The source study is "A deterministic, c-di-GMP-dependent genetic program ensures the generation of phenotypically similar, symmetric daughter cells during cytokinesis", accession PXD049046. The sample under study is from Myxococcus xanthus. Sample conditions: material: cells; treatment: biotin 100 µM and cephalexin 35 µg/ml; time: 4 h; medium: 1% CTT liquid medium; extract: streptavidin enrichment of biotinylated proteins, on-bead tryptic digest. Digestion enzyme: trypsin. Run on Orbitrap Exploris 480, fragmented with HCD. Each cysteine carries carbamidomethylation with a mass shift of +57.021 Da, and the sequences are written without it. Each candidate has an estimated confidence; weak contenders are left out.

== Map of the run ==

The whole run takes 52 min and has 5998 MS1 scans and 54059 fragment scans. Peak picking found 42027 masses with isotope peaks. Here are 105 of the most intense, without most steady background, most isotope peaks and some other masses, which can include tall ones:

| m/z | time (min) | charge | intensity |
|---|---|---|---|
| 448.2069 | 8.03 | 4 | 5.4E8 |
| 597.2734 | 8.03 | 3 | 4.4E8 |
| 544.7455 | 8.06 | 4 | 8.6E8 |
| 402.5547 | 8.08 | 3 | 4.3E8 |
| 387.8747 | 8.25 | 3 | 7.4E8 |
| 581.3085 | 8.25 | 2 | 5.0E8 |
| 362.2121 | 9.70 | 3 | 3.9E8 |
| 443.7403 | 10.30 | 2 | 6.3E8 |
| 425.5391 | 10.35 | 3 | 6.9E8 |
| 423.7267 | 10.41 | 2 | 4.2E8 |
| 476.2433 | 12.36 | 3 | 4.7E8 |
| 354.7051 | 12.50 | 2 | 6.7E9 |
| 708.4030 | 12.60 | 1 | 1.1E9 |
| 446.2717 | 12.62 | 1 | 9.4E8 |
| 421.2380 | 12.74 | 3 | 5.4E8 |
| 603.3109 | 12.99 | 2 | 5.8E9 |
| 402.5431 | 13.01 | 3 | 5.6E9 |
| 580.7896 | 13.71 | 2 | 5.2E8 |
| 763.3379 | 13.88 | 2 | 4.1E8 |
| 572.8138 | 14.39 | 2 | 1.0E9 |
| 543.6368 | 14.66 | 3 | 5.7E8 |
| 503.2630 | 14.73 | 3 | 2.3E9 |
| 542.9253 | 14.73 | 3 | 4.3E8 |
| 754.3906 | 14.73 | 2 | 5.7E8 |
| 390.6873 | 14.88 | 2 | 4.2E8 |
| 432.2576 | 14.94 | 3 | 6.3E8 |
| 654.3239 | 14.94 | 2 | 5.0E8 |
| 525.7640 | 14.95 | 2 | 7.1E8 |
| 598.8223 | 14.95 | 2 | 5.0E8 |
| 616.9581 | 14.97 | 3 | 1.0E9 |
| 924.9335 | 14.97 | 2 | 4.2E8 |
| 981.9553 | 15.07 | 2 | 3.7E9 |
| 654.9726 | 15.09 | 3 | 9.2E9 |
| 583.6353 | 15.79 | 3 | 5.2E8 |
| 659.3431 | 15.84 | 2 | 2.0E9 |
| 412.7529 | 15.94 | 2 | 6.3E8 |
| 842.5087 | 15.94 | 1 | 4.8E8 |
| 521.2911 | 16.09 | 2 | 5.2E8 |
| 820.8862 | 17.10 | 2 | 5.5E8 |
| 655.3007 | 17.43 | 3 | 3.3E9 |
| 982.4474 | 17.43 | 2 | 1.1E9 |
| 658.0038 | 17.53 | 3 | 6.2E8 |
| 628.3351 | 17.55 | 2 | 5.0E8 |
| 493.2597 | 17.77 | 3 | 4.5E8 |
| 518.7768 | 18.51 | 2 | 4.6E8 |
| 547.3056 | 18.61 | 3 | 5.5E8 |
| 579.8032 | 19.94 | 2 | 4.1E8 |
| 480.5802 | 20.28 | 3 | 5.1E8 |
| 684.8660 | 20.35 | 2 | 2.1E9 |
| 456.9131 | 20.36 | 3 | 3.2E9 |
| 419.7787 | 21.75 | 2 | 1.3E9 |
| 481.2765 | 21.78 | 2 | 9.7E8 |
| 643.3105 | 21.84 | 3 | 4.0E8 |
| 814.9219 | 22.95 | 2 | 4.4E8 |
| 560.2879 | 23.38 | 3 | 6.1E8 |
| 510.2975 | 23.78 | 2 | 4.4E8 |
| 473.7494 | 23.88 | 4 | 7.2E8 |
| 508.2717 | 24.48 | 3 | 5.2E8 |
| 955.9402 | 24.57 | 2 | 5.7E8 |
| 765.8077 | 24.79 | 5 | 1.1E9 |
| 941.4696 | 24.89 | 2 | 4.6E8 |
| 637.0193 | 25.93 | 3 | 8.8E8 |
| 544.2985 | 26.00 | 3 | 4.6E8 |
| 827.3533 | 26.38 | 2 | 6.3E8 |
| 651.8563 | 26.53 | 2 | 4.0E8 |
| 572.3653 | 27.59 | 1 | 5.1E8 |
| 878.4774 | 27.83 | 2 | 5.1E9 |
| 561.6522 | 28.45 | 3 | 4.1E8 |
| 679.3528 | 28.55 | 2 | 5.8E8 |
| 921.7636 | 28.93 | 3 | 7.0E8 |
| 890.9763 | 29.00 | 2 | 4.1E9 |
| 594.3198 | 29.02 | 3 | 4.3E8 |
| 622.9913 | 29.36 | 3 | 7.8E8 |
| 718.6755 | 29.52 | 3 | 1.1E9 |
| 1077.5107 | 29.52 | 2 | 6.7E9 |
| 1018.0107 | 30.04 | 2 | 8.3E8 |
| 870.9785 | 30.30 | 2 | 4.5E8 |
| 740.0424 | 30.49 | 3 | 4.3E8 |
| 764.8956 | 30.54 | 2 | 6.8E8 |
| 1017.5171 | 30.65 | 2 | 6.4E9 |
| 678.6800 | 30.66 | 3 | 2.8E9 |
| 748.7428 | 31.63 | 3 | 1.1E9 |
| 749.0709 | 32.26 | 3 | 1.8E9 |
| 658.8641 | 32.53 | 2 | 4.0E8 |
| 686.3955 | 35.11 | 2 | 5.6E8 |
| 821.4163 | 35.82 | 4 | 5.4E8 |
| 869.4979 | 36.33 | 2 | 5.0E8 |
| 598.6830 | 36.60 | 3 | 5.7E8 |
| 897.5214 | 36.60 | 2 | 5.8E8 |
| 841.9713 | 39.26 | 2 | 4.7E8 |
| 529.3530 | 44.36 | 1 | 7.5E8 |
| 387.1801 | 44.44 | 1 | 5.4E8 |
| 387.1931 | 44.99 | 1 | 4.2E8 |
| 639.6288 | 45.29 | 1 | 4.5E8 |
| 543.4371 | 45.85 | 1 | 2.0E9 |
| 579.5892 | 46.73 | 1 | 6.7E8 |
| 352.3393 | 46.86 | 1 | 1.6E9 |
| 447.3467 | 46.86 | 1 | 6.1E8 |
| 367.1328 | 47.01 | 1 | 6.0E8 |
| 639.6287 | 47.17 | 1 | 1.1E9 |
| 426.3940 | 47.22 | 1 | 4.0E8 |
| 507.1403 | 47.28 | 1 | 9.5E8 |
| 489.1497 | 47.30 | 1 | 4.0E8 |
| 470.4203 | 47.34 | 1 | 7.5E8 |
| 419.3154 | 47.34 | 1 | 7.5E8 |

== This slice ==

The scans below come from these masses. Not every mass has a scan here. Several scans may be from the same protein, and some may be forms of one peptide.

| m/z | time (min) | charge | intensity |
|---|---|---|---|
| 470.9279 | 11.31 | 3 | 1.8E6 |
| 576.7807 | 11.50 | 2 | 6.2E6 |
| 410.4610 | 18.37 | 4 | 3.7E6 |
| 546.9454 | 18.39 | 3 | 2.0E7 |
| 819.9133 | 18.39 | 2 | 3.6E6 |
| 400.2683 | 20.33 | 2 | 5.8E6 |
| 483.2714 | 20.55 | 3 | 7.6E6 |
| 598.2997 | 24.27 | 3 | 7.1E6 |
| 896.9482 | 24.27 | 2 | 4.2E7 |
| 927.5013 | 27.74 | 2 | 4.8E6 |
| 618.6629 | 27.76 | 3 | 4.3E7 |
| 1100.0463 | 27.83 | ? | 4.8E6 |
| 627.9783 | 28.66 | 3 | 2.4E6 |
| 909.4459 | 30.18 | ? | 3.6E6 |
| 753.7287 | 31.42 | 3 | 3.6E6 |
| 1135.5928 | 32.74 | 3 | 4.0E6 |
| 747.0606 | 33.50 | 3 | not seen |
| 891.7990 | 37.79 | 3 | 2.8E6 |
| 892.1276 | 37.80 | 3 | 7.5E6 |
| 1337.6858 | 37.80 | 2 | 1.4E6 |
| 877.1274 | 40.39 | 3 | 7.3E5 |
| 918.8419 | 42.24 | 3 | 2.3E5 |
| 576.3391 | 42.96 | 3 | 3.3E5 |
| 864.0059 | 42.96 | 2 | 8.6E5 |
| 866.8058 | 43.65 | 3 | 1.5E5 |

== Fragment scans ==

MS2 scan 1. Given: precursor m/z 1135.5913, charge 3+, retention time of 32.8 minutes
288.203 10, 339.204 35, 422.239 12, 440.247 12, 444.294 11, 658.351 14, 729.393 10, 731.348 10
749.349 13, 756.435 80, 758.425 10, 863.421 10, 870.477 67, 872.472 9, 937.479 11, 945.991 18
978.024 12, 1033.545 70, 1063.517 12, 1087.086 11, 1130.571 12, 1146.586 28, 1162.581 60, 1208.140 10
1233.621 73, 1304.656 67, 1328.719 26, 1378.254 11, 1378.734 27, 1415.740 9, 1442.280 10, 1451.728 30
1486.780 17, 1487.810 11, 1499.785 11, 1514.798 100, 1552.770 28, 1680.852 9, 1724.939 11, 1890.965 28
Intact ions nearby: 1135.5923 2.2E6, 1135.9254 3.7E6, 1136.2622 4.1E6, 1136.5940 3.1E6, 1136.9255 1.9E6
Possible identities:
  FSATDGAVLQRPATVPLQTFAAEYNPNTGVLR [99%]
Protein: Iron-sulfur cluster-binding protein, Rieske family (MXAN_7381, Q1CVT5)
Assignments: 288.203 [y(2) +LR], 444.294 [y(4) +GV], 756.435 [y(7) +PNT], 870.477 [y(8) +N], 1033.545 [y(9) +Y], 1162.581 [y(10) +E], 1233.621 [y(11) +A], 1304.656 [y(12) +A], 1451.728 [y(13) +F], 1552.770 [y(14) +T], 1680.852 [y(15) +Q], 1890.965 [y(17) +PL], 945.991 [y(17)^2+], 1208.140 [y(22)^2+], 1328.719 [y(24)^2+ +LQ], 1378.254 [y(25)^2+ +V], 1442.280 [y(27)^2+ +GA], 1499.785 [y(28)^2+ +D], 749.349 [b(8)], 1146.586 [b(11) +LQR], 1415.740 [b(14) +PAT], 1514.798 [b(15) +V], 1724.939 [b(17) +PL], 937.479 [y(17)-NH3^2+], 731.348 [b(8)-H2O], 339.204 [int(PLQ)], 440.247 [int(PLQT)]

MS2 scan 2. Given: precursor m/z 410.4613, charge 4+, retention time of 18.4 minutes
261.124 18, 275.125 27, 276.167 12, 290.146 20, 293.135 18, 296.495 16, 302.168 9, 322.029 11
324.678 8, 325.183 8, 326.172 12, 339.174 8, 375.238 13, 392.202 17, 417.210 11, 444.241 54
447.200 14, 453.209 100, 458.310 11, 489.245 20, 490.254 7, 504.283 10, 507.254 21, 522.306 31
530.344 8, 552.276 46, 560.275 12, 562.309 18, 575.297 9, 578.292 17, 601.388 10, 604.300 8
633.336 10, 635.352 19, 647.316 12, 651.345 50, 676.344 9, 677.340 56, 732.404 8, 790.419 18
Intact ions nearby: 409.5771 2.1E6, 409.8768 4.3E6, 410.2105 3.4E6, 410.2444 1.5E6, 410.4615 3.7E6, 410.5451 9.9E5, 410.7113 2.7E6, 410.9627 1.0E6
Possible identities:
  KAYGSASSPIDGLVHH [99%]
Protein: Thiazole synthase (thiG, Q1D7A6)
Assignments: 293.135 [y(2) +HH], 392.202 [y(3) +V], 562.309 [y(5) +GL], 677.340 [y(6) +D], 339.174 [y(6)^2+], 790.419 [y(7) +I], 444.241 [y(8)^2+ +P], 296.495 [y(8)^3+], 507.254 [b(5)], 578.292 [b(6) +A], 275.125 [y(2)-H2O], 489.245 [b(5)-H2O], 647.316 [b(7)-H2O], 326.172 [int(PID)]

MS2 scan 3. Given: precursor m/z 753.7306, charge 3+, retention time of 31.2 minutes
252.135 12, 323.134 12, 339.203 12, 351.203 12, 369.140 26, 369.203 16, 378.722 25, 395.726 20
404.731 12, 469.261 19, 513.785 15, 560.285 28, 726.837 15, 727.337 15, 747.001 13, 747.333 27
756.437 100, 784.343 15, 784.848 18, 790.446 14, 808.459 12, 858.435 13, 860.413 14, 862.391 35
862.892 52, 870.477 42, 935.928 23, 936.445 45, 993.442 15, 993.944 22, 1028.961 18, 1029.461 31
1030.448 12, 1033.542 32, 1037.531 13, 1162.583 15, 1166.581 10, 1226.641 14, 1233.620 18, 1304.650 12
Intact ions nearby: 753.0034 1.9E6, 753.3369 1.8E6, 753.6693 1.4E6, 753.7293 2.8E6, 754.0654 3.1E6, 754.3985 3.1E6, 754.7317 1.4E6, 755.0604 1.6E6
Relative to scan 1, this peptide measures about 1145.58 Da lighter. Recurring here: scan 1's y(7), y(8), y(9), y(10), y(11) and y(12).
Possible identities:
  PATVPLQTFAAEYNPNTGVLR [90%]
Protein: Iron-sulfur cluster-binding protein, Rieske family (MXAN_7381, Q1CVT5)
Assignments: 756.437 [y(7)], 378.722 [y(7)^2+], 870.477 [y(8) +N], 1033.542 [y(9) +Y], 1162.583 [y(10) +E], 1233.620 [y(11) +A], 1304.650 [y(12) +A], 808.459 [b(8)], 1226.641 [b(12)], 1037.531 [y(19)-NH3^2+], 252.135 [b(3)-H2O], 351.203 [b(4)-H2O], 790.446 [b(8)-H2O], 339.203 [int(PLQ)]

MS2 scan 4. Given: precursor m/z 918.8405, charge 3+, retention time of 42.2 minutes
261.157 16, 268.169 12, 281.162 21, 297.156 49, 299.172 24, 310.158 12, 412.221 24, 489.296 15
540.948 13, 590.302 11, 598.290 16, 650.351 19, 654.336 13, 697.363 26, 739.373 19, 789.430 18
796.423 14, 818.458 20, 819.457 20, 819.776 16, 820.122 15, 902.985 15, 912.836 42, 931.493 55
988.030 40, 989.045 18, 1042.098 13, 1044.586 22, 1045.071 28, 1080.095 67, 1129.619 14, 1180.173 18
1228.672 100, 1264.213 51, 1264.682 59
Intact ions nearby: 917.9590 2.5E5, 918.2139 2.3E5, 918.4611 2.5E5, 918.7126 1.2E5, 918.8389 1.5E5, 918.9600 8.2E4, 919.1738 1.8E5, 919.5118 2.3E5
Possible identities:
  QVAPTVALLGNIGMFQAIGLGVDGTRR [90%]
Protein: Isopentenyl-diphosphate delta-isomerase (fni, Q1D2E7)
Assignments: 489.296 [y(4)], 789.430 [y(15)^2+], 902.985 [y(17)^2+ +NI], 931.493 [y(18)^2+ +G], 988.030 [y(19)^2+ +L], 1044.586 [y(20)^2+ +L], 1080.095 [y(21)^2+ +A], 1129.619 [y(22)^2+ +V], 1228.672 [y(24)^2+ +PT], 819.457 [y(24)^3+], 1264.213 [y(25)^2+ +A], 299.172 [b(3) +QVA], 281.162 [b(3)-H2O], 650.351 [b(7)-NH3], 912.836 [precursor-H2O^3+], 268.169 [int(VAP)]

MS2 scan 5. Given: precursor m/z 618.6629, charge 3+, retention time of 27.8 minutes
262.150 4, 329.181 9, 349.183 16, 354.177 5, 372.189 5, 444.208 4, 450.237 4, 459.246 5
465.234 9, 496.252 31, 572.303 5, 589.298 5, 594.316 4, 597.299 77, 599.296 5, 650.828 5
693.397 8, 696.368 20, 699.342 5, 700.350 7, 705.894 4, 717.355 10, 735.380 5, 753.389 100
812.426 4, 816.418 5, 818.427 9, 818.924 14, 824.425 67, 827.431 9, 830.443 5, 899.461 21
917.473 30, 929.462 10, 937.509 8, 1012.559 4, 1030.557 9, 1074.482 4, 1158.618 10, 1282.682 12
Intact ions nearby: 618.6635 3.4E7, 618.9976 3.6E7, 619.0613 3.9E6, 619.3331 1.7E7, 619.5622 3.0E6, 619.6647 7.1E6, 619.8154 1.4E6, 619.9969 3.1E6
Possible identities:
  SIQDKPFTIAGVTFSSR [99%]
Protein: Thiazole synthase (thiG, Q1D7A6)
Assignments: 262.150 [y(2) +SR], 349.183 [y(3) +S], 496.252 [y(4) +F], 597.299 [y(5) +T], 696.368 [y(6) +V], 753.389 [y(7) +G], 824.425 [y(8) +A], 937.509 [y(9) +I], 1282.682 [y(12) +PFT], 705.894 [y(13)^2+ +K], 827.431 [y(15)^2+ +QD], 329.181 [b(3) +SIQ], 444.208 [b(4) +D], 572.303 [b(5) +K], 816.418 [b(7) +PF], 917.473 [b(8) +T], 1030.557 [b(9) +I], 1158.618 [b(11) +AG], 735.380 [y(7)-H2O], 818.427 [y(15)-H2O^2+], 818.924 [y(15)-NH3^2+], 899.461 [b(8)-H2O], 450.237 [b(8)-H2O^2+], 372.189 [int(QDK)]

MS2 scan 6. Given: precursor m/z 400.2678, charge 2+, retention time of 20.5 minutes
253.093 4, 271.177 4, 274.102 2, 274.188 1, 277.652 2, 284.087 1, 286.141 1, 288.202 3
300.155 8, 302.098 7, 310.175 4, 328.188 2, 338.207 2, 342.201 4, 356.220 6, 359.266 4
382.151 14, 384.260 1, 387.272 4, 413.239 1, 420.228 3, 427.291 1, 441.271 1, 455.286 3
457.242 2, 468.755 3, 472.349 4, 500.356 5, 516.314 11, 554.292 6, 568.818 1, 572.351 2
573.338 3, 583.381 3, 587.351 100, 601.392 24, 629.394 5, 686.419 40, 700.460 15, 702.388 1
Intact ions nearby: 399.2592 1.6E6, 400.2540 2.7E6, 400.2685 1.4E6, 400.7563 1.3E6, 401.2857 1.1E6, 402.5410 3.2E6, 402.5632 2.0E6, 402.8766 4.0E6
Possible identities:
  VVELLVK [99%]
Protein: Isopentenyl-diphosphate delta-isomerase (fni, Q1D2E7)
Assignments: 359.266 [y(3) +LVK], 472.349 [y(4) +L], 601.392 [y(5) +E], 700.460 [y(6) +V], 328.188 [b(3) +VVE], 441.271 [b(4) +L], 583.381 [y(5)-H2O], 310.175 [b(3)-H2O]

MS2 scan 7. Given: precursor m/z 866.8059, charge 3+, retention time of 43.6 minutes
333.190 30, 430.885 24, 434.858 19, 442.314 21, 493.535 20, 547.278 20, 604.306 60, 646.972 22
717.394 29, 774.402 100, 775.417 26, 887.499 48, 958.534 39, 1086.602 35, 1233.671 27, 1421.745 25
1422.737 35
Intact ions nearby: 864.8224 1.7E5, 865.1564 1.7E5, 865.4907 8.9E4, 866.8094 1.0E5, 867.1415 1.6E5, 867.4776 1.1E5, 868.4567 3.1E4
Possible identities:
  QVAPTVALLGNIGMFQAIGLGVDGTR [90%]
Protein: Isopentenyl-diphosphate delta-isomerase (fni, Q1D2E7)
Assignments: 333.190 [y(3) +GTR], 547.278 [y(5) +VD], 604.306 [y(6) +G], 717.394 [y(7) +L], 774.402 [y(8) +G], 887.499 [y(9) +I], 958.534 [y(10) +A], 1086.602 [y(11) +Q], 1233.671 [y(12) +F], 1421.745 [y(14) +GM], 1422.737 [y(14) isotope]

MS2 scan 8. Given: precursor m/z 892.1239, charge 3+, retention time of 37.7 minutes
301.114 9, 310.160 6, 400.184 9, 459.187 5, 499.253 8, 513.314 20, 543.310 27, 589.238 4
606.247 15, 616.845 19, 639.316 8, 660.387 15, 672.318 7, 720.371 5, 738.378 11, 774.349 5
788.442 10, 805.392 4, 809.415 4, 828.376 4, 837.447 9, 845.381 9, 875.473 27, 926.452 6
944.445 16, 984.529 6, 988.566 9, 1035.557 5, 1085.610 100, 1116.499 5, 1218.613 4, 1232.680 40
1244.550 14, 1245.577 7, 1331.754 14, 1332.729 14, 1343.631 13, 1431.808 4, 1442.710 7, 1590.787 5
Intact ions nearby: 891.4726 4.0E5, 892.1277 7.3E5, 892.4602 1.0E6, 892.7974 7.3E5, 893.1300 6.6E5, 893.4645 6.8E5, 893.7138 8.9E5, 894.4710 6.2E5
Possible identities:
  AGQSDFPAAVN[Deamidated]GQVVFPLSQFPQLR [95%]
Protein: Iron-sulfur cluster-binding protein, Rieske family (MXAN_7381, Q1CVT5)
Assignments: 513.314 [y(4)], 660.387 [y(5) +F], 788.442 [y(6) +Q], 875.473 [y(7) +S], 988.566 [y(8) +L], 1085.610 [y(9) +P], 543.310 [y(9)^2+], 1232.680 [y(10) +F], 616.845 [y(10)^2+], 1331.754 [y(11) +V], 459.187 [b(5)], 606.247 [b(6) +F], 774.349 [b(8) +PA], 845.381 [b(9) +A], 944.445 [b(10) +V], 1116.499 [b(12) +N[Deamidated]G], 1244.550 [b(13) +Q], 1343.631 [b(14) +V], 1442.710 [b(15) +V], 926.452 [b(10)-H2O], 301.114 [int(N[Deamidated]GQ)], 400.184 [int(VN[Deamidated]GQ)]

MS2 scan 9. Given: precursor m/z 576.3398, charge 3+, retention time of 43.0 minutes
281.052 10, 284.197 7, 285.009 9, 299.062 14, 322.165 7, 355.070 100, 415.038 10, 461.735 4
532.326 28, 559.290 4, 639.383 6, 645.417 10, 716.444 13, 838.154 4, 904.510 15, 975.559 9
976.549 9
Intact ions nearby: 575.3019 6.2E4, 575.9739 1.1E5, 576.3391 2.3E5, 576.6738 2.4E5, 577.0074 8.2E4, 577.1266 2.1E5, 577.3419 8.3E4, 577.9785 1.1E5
Possible identities:
  VLALGANLAGMALPLFR [90%]
Protein: Isopentenyl-diphosphate delta-isomerase (fni, Q1D2E7)
Assignments: 532.326 [y(4)], 645.417 [y(5) +L], 716.444 [y(6) +A], 904.510 [y(8) +GM], 975.559 [y(9) +A], 284.197 [b(3) +VLA], 639.383 [b(7)]

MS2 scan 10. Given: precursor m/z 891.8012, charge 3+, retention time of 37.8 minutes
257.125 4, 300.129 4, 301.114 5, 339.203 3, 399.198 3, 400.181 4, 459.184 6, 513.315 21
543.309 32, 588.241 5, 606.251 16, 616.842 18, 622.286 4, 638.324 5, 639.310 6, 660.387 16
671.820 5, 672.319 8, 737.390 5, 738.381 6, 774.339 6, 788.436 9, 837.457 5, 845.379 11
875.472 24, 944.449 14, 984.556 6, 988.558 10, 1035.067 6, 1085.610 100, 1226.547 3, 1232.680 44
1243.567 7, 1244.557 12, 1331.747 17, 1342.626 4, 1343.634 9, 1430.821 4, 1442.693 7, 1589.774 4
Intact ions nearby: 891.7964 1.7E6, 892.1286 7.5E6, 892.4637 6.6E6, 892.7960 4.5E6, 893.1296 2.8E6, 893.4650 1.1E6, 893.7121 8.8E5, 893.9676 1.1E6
Against scan 8, this peptide measures about 0.97 Da lighter. Recurring here: that scan's y(6), y(7), y(8), y(9), y(9)^2+, y(10), y(10)^2+ and y(11). Moved by the same mass: that scan's b(13) to 1243.567.
Possible identities:
  AGQSDFPAAVNGQVVFPLSQFPQLR [99%]
Protein: Iron-sulfur cluster-binding protein, Rieske family (MXAN_7381, Q1CVT5)
Assignments: 513.315 [y(4)], 660.387 [y(5) +F], 788.436 [y(6) +Q], 875.472 [y(7) +S], 988.558 [y(8) +L], 1085.610 [y(9) +P], 543.309 [y(9)^2+], 1232.680 [y(10) +F], 616.842 [y(10)^2+], 1331.747 [y(11) +V], 1430.821 [y(12) +V], 257.125 [b(3) +AGQ], 459.184 [b(5) +SD], 606.251 [b(6) +F], 774.339 [b(8) +PA], 845.379 [b(9) +A], 944.449 [b(10) +V], 1243.567 [b(13) +NGQ], 1342.626 [b(14) +V], 588.241 [b(6)-H2O], 1226.547 [b(13)-NH3], 300.129 [int(NGQ)], 339.203 [int(PQL)], 399.198 [int(VNGQ)]

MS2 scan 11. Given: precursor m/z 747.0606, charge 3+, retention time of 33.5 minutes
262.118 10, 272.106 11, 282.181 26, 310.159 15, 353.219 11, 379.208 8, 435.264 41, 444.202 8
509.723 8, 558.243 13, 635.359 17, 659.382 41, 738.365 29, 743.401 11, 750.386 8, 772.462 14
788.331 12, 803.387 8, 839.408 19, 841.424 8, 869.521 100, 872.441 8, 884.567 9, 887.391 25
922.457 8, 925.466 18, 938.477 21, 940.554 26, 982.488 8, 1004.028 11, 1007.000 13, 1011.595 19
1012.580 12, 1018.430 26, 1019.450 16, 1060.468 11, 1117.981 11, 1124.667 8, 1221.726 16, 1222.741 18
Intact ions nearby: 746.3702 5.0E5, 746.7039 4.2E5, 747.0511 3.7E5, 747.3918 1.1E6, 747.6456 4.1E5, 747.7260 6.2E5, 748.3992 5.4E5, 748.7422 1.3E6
Possible identities:
  LEDAGCAAVMPLAAPIGSGLGIR [90%]
Protein: Thiazole synthase (thiG, Q1D7A6)
Assignments: 659.382 [y(7)], 772.462 [y(8) +I], 869.521 [y(9) +P], 435.264 [y(9)^2+], 940.554 [y(10) +A], 1011.595 [y(11) +A], 1124.667 [y(12) +L], 1221.726 [y(13) +P], 788.331 [b(8)], 887.391 [b(9) +V], 1018.430 [b(10) +M], 282.181 [int(PLA)], 353.219 [int(PLAA)]

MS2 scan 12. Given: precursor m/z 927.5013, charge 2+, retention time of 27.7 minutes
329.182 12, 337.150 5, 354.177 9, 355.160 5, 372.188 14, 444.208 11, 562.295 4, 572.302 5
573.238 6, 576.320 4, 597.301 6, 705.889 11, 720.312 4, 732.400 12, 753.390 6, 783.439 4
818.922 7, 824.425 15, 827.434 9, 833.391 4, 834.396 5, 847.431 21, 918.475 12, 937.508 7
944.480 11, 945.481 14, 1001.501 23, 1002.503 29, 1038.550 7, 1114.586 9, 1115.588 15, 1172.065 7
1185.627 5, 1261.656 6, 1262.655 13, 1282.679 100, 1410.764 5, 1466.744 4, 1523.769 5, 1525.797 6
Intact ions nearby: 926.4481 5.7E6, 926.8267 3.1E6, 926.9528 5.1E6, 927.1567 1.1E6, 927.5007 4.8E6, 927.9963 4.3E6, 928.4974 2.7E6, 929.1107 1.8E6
Same neutral mass as scan 5, at another charge and at about the same time. The peaks in common include scan 5's b(5), y(5), y(7), y(8), y(9), y(12), y(13)^2+ and y(15)^2+.
Possible identities:
  SIQDKPFTIAGVTFSSR [90%]
Protein: Thiazole synthase (thiG, Q1D7A6)
Assignments: 597.301 [y(5)], 753.390 [y(7) +GV], 824.425 [y(8) +A], 937.508 [y(9) +I], 1038.550 [y(10) +T], 1185.627 [y(11) +F], 1282.679 [y(12) +P], 1410.764 [y(13) +K], 705.889 [y(13)^2+], 1525.797 [y(14) +D], 827.434 [y(15)^2+ +Q], 329.182 [b(3) +SIQ], 444.208 [b(4) +D], 572.302 [b(5) +K], 818.922 [y(15)-NH3^2+], 372.188 [int(QDK)]

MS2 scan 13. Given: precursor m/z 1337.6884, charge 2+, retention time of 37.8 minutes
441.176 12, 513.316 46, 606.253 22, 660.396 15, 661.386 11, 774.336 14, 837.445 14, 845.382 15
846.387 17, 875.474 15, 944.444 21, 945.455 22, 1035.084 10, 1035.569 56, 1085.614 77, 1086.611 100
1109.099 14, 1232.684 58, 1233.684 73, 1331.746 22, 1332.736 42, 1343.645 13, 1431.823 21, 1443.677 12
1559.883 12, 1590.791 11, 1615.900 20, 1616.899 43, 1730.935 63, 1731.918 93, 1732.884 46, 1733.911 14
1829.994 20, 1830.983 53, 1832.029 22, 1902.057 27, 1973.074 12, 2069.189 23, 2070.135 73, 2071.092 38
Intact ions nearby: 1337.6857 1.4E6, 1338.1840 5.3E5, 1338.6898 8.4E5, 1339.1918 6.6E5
The same neutral mass as scan 8, at another charge and at about the same time. The peaks in common include scan 8's b(8), b(9), b(10), y(4), y(7), y(9), y(10) and y(11).
Possible identities:
  AGQSDFPAAVN[Deamidated]GQVVFPLSQFPQLR [85%]
Protein: Iron-sulfur cluster-binding protein, Rieske family (MXAN_7381, Q1CVT5)
Assignments: 513.316 [y(4)], 875.474 [y(7) +SQF], 1085.614 [y(9) +PL], 1232.684 [y(10) +F], 1331.746 [y(11) +V], 1615.900 [y(14) +GQV], 1730.935 [y(15) +N[Deamidated]], 1829.994 [y(16) +V], 606.253 [b(6)], 774.336 [b(8) +PA], 845.382 [b(9) +A], 944.444 [b(10) +V], 441.176 [b(5)-H2O], 945.455 [b(10) isotope], 1086.611 [y(9) isotope], 1233.684 [y(10) isotope]

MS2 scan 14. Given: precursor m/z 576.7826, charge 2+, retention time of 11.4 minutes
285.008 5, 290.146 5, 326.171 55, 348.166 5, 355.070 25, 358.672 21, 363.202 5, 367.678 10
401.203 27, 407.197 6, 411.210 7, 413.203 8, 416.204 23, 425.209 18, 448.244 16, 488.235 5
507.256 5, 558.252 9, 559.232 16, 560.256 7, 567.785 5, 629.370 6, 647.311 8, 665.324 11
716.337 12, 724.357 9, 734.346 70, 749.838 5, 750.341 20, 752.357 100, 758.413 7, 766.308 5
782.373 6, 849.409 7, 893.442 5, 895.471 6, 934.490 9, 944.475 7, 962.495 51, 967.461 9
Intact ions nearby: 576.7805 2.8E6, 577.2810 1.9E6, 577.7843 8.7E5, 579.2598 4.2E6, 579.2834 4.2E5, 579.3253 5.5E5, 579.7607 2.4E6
Possible identities:
  KAYGSASSPIDG [99%]
Protein: Thiazole synthase (thiG, Q1D7A6)
Assignments: 401.203 [y(4)], 488.235 [y(5) +S], 363.202 [b(3) +KAY], 507.256 [b(5) +GS], 665.324 [b(7) +AS], 752.357 [b(8) +S], 849.409 [b(9) +P], 425.209 [b(9)^2+], 962.495 [b(10) +I], 647.311 [b(7)-H2O], 734.346 [b(8)-H2O], 367.678 [b(8)-H2O^2+], 416.204 [b(9)-H2O^2+], 944.475 [b(10)-H2O], 724.357 [a(8)], 326.171 [int(PID)], 413.203 [int(SPID)]

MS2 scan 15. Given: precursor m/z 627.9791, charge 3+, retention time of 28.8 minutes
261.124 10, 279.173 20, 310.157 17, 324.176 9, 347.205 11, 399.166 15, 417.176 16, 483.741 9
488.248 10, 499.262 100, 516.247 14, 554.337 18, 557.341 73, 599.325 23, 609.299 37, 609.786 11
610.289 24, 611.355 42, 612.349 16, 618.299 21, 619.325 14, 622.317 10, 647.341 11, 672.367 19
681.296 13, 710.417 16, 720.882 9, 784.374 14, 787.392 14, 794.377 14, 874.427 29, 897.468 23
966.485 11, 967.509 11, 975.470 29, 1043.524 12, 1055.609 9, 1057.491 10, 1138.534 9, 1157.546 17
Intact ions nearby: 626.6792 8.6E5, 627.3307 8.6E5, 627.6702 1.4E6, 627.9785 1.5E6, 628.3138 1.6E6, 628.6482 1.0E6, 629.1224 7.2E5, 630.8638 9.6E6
Possible identities:
  EGFTVLPYTSDDPITAR [99%]
Protein: Thiazole synthase (thiG, Q1D7A6)
Assignments: 347.205 [y(3) +TAR], 557.341 [y(5) +PI], 279.173 [y(5)^2+], 672.367 [y(6) +D], 787.392 [y(7) +D], 874.427 [y(8) +S], 975.470 [y(9) +T], 488.248 [y(9)^2+], 1138.534 [y(10) +Y], 618.299 [y(11)^2+ +P], 647.341 [b(6)], 609.299 [y(11)-H2O^2+], 609.786 [y(11)-NH3^2+], 417.176 [b(4)-H2O], 516.247 [b(5)-H2O], 261.124 [int(PY)]

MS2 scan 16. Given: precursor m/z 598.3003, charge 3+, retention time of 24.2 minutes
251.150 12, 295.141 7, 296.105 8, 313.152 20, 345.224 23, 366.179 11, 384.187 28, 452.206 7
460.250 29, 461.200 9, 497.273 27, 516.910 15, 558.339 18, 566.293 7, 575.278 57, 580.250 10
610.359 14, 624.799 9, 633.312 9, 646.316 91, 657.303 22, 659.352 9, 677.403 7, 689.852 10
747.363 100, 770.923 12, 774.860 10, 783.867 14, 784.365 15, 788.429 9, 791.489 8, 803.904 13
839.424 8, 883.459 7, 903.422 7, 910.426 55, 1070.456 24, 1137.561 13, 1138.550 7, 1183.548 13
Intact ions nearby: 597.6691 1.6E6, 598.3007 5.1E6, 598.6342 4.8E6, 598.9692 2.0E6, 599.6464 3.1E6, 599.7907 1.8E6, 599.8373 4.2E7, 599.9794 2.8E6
Possible identities:
  LLPNTALCYTADDAVR [99%]
Protein: Thiazole synthase (thiG, Q1D7A6)
Assignments: 345.224 [y(3) +AVR], 460.250 [y(4) +D], 575.278 [y(5) +D], 646.316 [y(6) +A], 747.363 [y(7) +T], 910.426 [y(8) +Y], 1070.456 [y(9) +C], 1183.548 [y(10) +L], 783.867 [y(14)^2+], 610.359 [b(6)], 774.860 [y(14)-H2O^2+], 295.141 [int(PNT-H2O)], 313.152 [int(PNT)], 384.187 [int(PNTA)], 497.273 [int(PNTAL)], 657.303 [int(PNTALC)], 784.365 [y(14)^2+ isotope]

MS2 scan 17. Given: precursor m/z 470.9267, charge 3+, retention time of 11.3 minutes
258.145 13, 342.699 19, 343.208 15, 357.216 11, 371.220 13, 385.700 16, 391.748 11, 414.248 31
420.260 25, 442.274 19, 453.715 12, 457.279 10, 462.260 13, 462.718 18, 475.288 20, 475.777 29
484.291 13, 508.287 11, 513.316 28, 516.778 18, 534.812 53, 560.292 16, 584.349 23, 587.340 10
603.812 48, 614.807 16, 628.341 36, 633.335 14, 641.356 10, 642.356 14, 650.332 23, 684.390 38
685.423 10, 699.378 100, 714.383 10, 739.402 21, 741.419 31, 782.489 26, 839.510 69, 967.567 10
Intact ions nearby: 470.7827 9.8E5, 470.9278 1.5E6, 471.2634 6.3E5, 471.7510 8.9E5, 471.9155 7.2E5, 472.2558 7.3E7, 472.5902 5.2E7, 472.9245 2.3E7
Possible identities:
  DGAVTQGPATRPLK [90%]
Protein: Iron-sulfur cluster-binding protein, Rieske family (MXAN_7381, Q1CVT5)
Assignments: 782.489 [y(7)], 391.748 [y(7)^2+], 839.510 [y(8) +G], 420.260 [y(8)^2+], 967.567 [y(9) +Q], 484.291 [y(9)^2+], 534.812 [y(10)^2+ +T], 584.349 [y(11)^2+ +V], 475.288 [y(9)-H2O^2+], 475.777 [y(9)-NH3^2+]
Probably mixed in: LKADGIPAR [z=2] - 343.208 [y(3)], 513.316 [y(5)], 628.341 [y(6)], 699.378 [y(7)]

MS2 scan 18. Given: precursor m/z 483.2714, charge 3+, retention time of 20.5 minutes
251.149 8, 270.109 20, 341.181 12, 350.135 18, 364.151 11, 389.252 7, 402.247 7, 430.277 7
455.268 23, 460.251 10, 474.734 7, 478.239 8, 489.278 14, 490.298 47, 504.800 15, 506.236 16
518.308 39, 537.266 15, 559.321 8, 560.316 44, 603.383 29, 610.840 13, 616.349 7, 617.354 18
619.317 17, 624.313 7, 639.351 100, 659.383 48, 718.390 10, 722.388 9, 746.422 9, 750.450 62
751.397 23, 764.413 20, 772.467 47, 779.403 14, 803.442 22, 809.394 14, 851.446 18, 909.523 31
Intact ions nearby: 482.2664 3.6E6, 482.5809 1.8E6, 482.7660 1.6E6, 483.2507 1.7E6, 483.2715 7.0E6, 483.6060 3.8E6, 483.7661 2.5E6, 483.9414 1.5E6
Possible identities:
  AVGPDVHLVASGGLR [99%]
Protein: Isopentenyl-diphosphate delta-isomerase (fni, Q1D2E7)
Assignments: 402.247 [y(4)], 489.278 [y(5) +S], 560.316 [y(6) +A], 659.383 [y(7) +V], 772.467 [y(8) +L], 909.523 [y(9) +H], 455.268 [y(9)^2+], 504.800 [y(10)^2+ +V], 610.840 [y(12)^2+ +PD], 639.351 [y(13)^2+ +G], 251.149 [int(HL)], 270.109 [int(GPD)]
Probably mixed in: SEFLTITR [z=2] - 364.151 [b(3)], 389.252 [y(3)], 490.298 [y(4)], 603.383 [y(5)], 750.450 [y(6)]

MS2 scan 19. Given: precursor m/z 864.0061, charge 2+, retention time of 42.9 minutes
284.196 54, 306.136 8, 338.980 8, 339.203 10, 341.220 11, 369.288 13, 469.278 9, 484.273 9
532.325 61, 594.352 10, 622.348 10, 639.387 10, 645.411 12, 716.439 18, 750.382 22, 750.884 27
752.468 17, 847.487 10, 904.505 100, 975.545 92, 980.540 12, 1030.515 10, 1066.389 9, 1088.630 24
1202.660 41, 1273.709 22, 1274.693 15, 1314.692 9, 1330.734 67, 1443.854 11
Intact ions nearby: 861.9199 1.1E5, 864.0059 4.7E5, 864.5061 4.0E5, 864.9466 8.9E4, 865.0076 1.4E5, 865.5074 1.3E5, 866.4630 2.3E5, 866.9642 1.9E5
Same neutral mass as scan 9, at another charge and at about the same time. Recurring here: that scan's b(3), b(7), y(4), y(5), y(6), y(8) and y(9).
Possible identities:
  VLALGANLAGMALPLFR [99%]
Protein: Isopentenyl-diphosphate delta-isomerase (fni, Q1D2E7)
Assignments: 532.325 [y(4)], 645.411 [y(5) +L], 716.439 [y(6) +A], 847.487 [y(7) +M], 904.505 [y(8) +G], 975.545 [y(9) +A], 1088.630 [y(10) +L], 1273.709 [y(12) +AN], 1330.734 [y(13) +G], 284.196 [b(3) +VLA], 639.387 [b(7)], 752.468 [b(8) +L]

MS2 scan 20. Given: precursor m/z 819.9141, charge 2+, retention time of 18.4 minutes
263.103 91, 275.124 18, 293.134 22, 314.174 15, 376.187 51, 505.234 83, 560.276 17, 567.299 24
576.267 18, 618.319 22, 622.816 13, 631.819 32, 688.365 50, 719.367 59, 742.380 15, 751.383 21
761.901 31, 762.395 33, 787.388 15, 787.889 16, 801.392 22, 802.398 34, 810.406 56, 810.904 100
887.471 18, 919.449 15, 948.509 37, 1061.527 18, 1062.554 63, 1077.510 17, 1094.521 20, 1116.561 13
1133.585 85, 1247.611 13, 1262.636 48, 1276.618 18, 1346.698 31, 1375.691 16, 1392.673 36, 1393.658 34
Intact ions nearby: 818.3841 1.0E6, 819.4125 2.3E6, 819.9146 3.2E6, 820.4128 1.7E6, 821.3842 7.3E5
Possible identities:
  KAYGSASSPIDGLVHH [90%]
Protein: Thiazole synthase (thiG, Q1D7A6)
Assignments: 293.134 [y(2) +HH], 887.471 [y(8)], 1061.527 [y(10) +SS], 1276.618 [y(13) +GSA], 1077.510 [b(11)], 1247.611 [b(13) +GL], 1346.698 [b(14) +V], 742.380 [b(15)^2+ +H], 275.124 [y(2)-H2O], 560.276 [b(6)-H2O], 810.904 [precursor-H2O^2+]
Probably mixed in: DFLEANKTTLGSDAR [z=2] - 263.103 [b(2)], 376.187 [b(3)], 505.234 [y(5)], 576.267 [b(5)], 618.319 [y(6)], 719.367 [y(7)], 919.449 [b(8)], 948.509 [y(9)], 1062.554 [y(10)], 1133.585 [y(11)]

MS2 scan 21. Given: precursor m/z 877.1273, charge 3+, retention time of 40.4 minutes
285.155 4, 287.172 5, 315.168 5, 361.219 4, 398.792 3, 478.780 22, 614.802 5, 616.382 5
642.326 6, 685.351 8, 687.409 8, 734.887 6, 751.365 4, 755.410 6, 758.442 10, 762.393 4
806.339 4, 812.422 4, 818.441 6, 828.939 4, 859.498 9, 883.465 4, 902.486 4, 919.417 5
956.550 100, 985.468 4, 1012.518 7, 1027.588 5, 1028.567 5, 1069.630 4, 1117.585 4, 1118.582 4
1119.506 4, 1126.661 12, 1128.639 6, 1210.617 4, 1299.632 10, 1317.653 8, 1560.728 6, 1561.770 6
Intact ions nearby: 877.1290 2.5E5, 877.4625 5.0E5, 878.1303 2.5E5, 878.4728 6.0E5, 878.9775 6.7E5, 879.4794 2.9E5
Possible identities:
  ASGVQAQLGAEFSAWGIPTAAALASVR [99%]
Protein: Isopentenyl-diphosphate delta-isomerase (fni, Q1D2E7)
Assignments: 361.219 [y(3) +SVR], 616.382 [y(6) +ALA], 687.409 [y(7) +A], 758.442 [y(8) +A], 859.498 [y(9) +T], 956.550 [y(10) +P], 478.780 [y(10)^2+], 1069.630 [y(11) +I], 1126.661 [y(12) +G], 315.168 [b(4)], 642.326 [b(7) +QAQ], 755.410 [b(8) +L], 812.422 [b(9) +G], 883.465 [b(10) +A], 1012.518 [b(11) +E], 1317.653 [b(14) +FSA], 1560.728 [b(16) +WG], 1299.632 [b(14)-H2O], 287.172 [a(4)], 285.155 [int(GVQ)]

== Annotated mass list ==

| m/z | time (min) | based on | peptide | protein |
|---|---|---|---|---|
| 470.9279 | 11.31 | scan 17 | DGAVTQGPATRPLK | Iron-sulfur cluster-binding protein, Rieske family (Q1CVT5) |
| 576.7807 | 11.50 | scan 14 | KAYGSASSPIDG | thiG |
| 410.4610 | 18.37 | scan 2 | KAYGSASSPIDGLVHH | thiG |
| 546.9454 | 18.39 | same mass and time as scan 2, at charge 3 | KAYGSASSPIDGLVHH | thiG |
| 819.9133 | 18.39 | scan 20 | KAYGSASSPIDGLVHH | thiG |
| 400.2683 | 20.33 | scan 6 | VVELLVK | fni |
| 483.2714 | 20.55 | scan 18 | AVGPDVHLVASGGLR | fni |
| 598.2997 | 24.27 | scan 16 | LLPNTALCYTADDAVR | thiG |
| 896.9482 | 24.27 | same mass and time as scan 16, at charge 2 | LLPNTALCYTADDAVR | thiG |
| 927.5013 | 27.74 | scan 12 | SIQDKPFTIAGVTFSSR | thiG |
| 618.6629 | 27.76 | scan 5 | SIQDKPFTIAGVTFSSR | thiG |
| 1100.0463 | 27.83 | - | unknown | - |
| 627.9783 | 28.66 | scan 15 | EGFTVLPYTSDDPITAR | thiG |
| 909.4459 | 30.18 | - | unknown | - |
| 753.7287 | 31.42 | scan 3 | PATVPLQTFAAEYNPNTGVLR | Iron-sulfur cluster-binding protein, Rieske family (Q1CVT5) |
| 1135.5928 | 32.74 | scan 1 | FSATDGAVLQRPATVPLQTFAAEYNPNTGVLR | Iron-sulfur cluster-binding protein, Rieske family (Q1CVT5) |
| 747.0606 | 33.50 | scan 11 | LEDAGCAAVMPLAAPIGSGLGIR | thiG |
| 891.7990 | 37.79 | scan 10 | AGQSDFPAAVNGQVVFPLSQFPQLR | Iron-sulfur cluster-binding protein, Rieske family (Q1CVT5) |
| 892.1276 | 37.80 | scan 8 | AGQSDFPAAVN[Deamidated]GQVVFPLSQFPQLR | Iron-sulfur cluster-binding protein, Rieske family (Q1CVT5) |
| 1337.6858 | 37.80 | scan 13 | AGQSDFPAAVN[Deamidated]GQVVFPLSQFPQLR | Iron-sulfur cluster-binding protein, Rieske family (Q1CVT5) |
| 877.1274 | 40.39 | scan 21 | ASGVQAQLGAEFSAWGIPTAAALASVR | fni |
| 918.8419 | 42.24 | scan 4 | QVAPTVALLGNIGMFQAIGLGVDGTRR | fni |
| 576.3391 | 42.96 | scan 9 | VLALGANLAGMALPLFR | fni |
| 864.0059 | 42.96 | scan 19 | VLALGANLAGMALPLFR | fni |
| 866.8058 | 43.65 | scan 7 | QVAPTVALLGNIGMFQAIGLGVDGTR | fni |

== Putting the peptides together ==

- Scans 1, 3, 8, 10, 13 and 17: 4 peptides of Iron-sulfur cluster-binding protein, Rieske family (MXAN_7381, Q1CVT5). These scans cover residues 120-151, 156-180 and 242-255 of its 272 residues.
- Scans 2, 5, 11, 12, 14, 15, 16 and 20: 6 peptides of Thiazole synthase (thiG, Q1D7A6). These scans cover residues 2-18, 72-87, 129-145, 147-169 and 246-261 of its 261 residues.
- Scans 4, 6, 7, 9, 18, 19 and 21: 6 peptides of Isopentenyl-diphosphate delta-isomerase (fni, Q1D2E7). These scans cover residues 116-142, 177-183, 232-258, 260-274 and 282-298 of its 352 residues.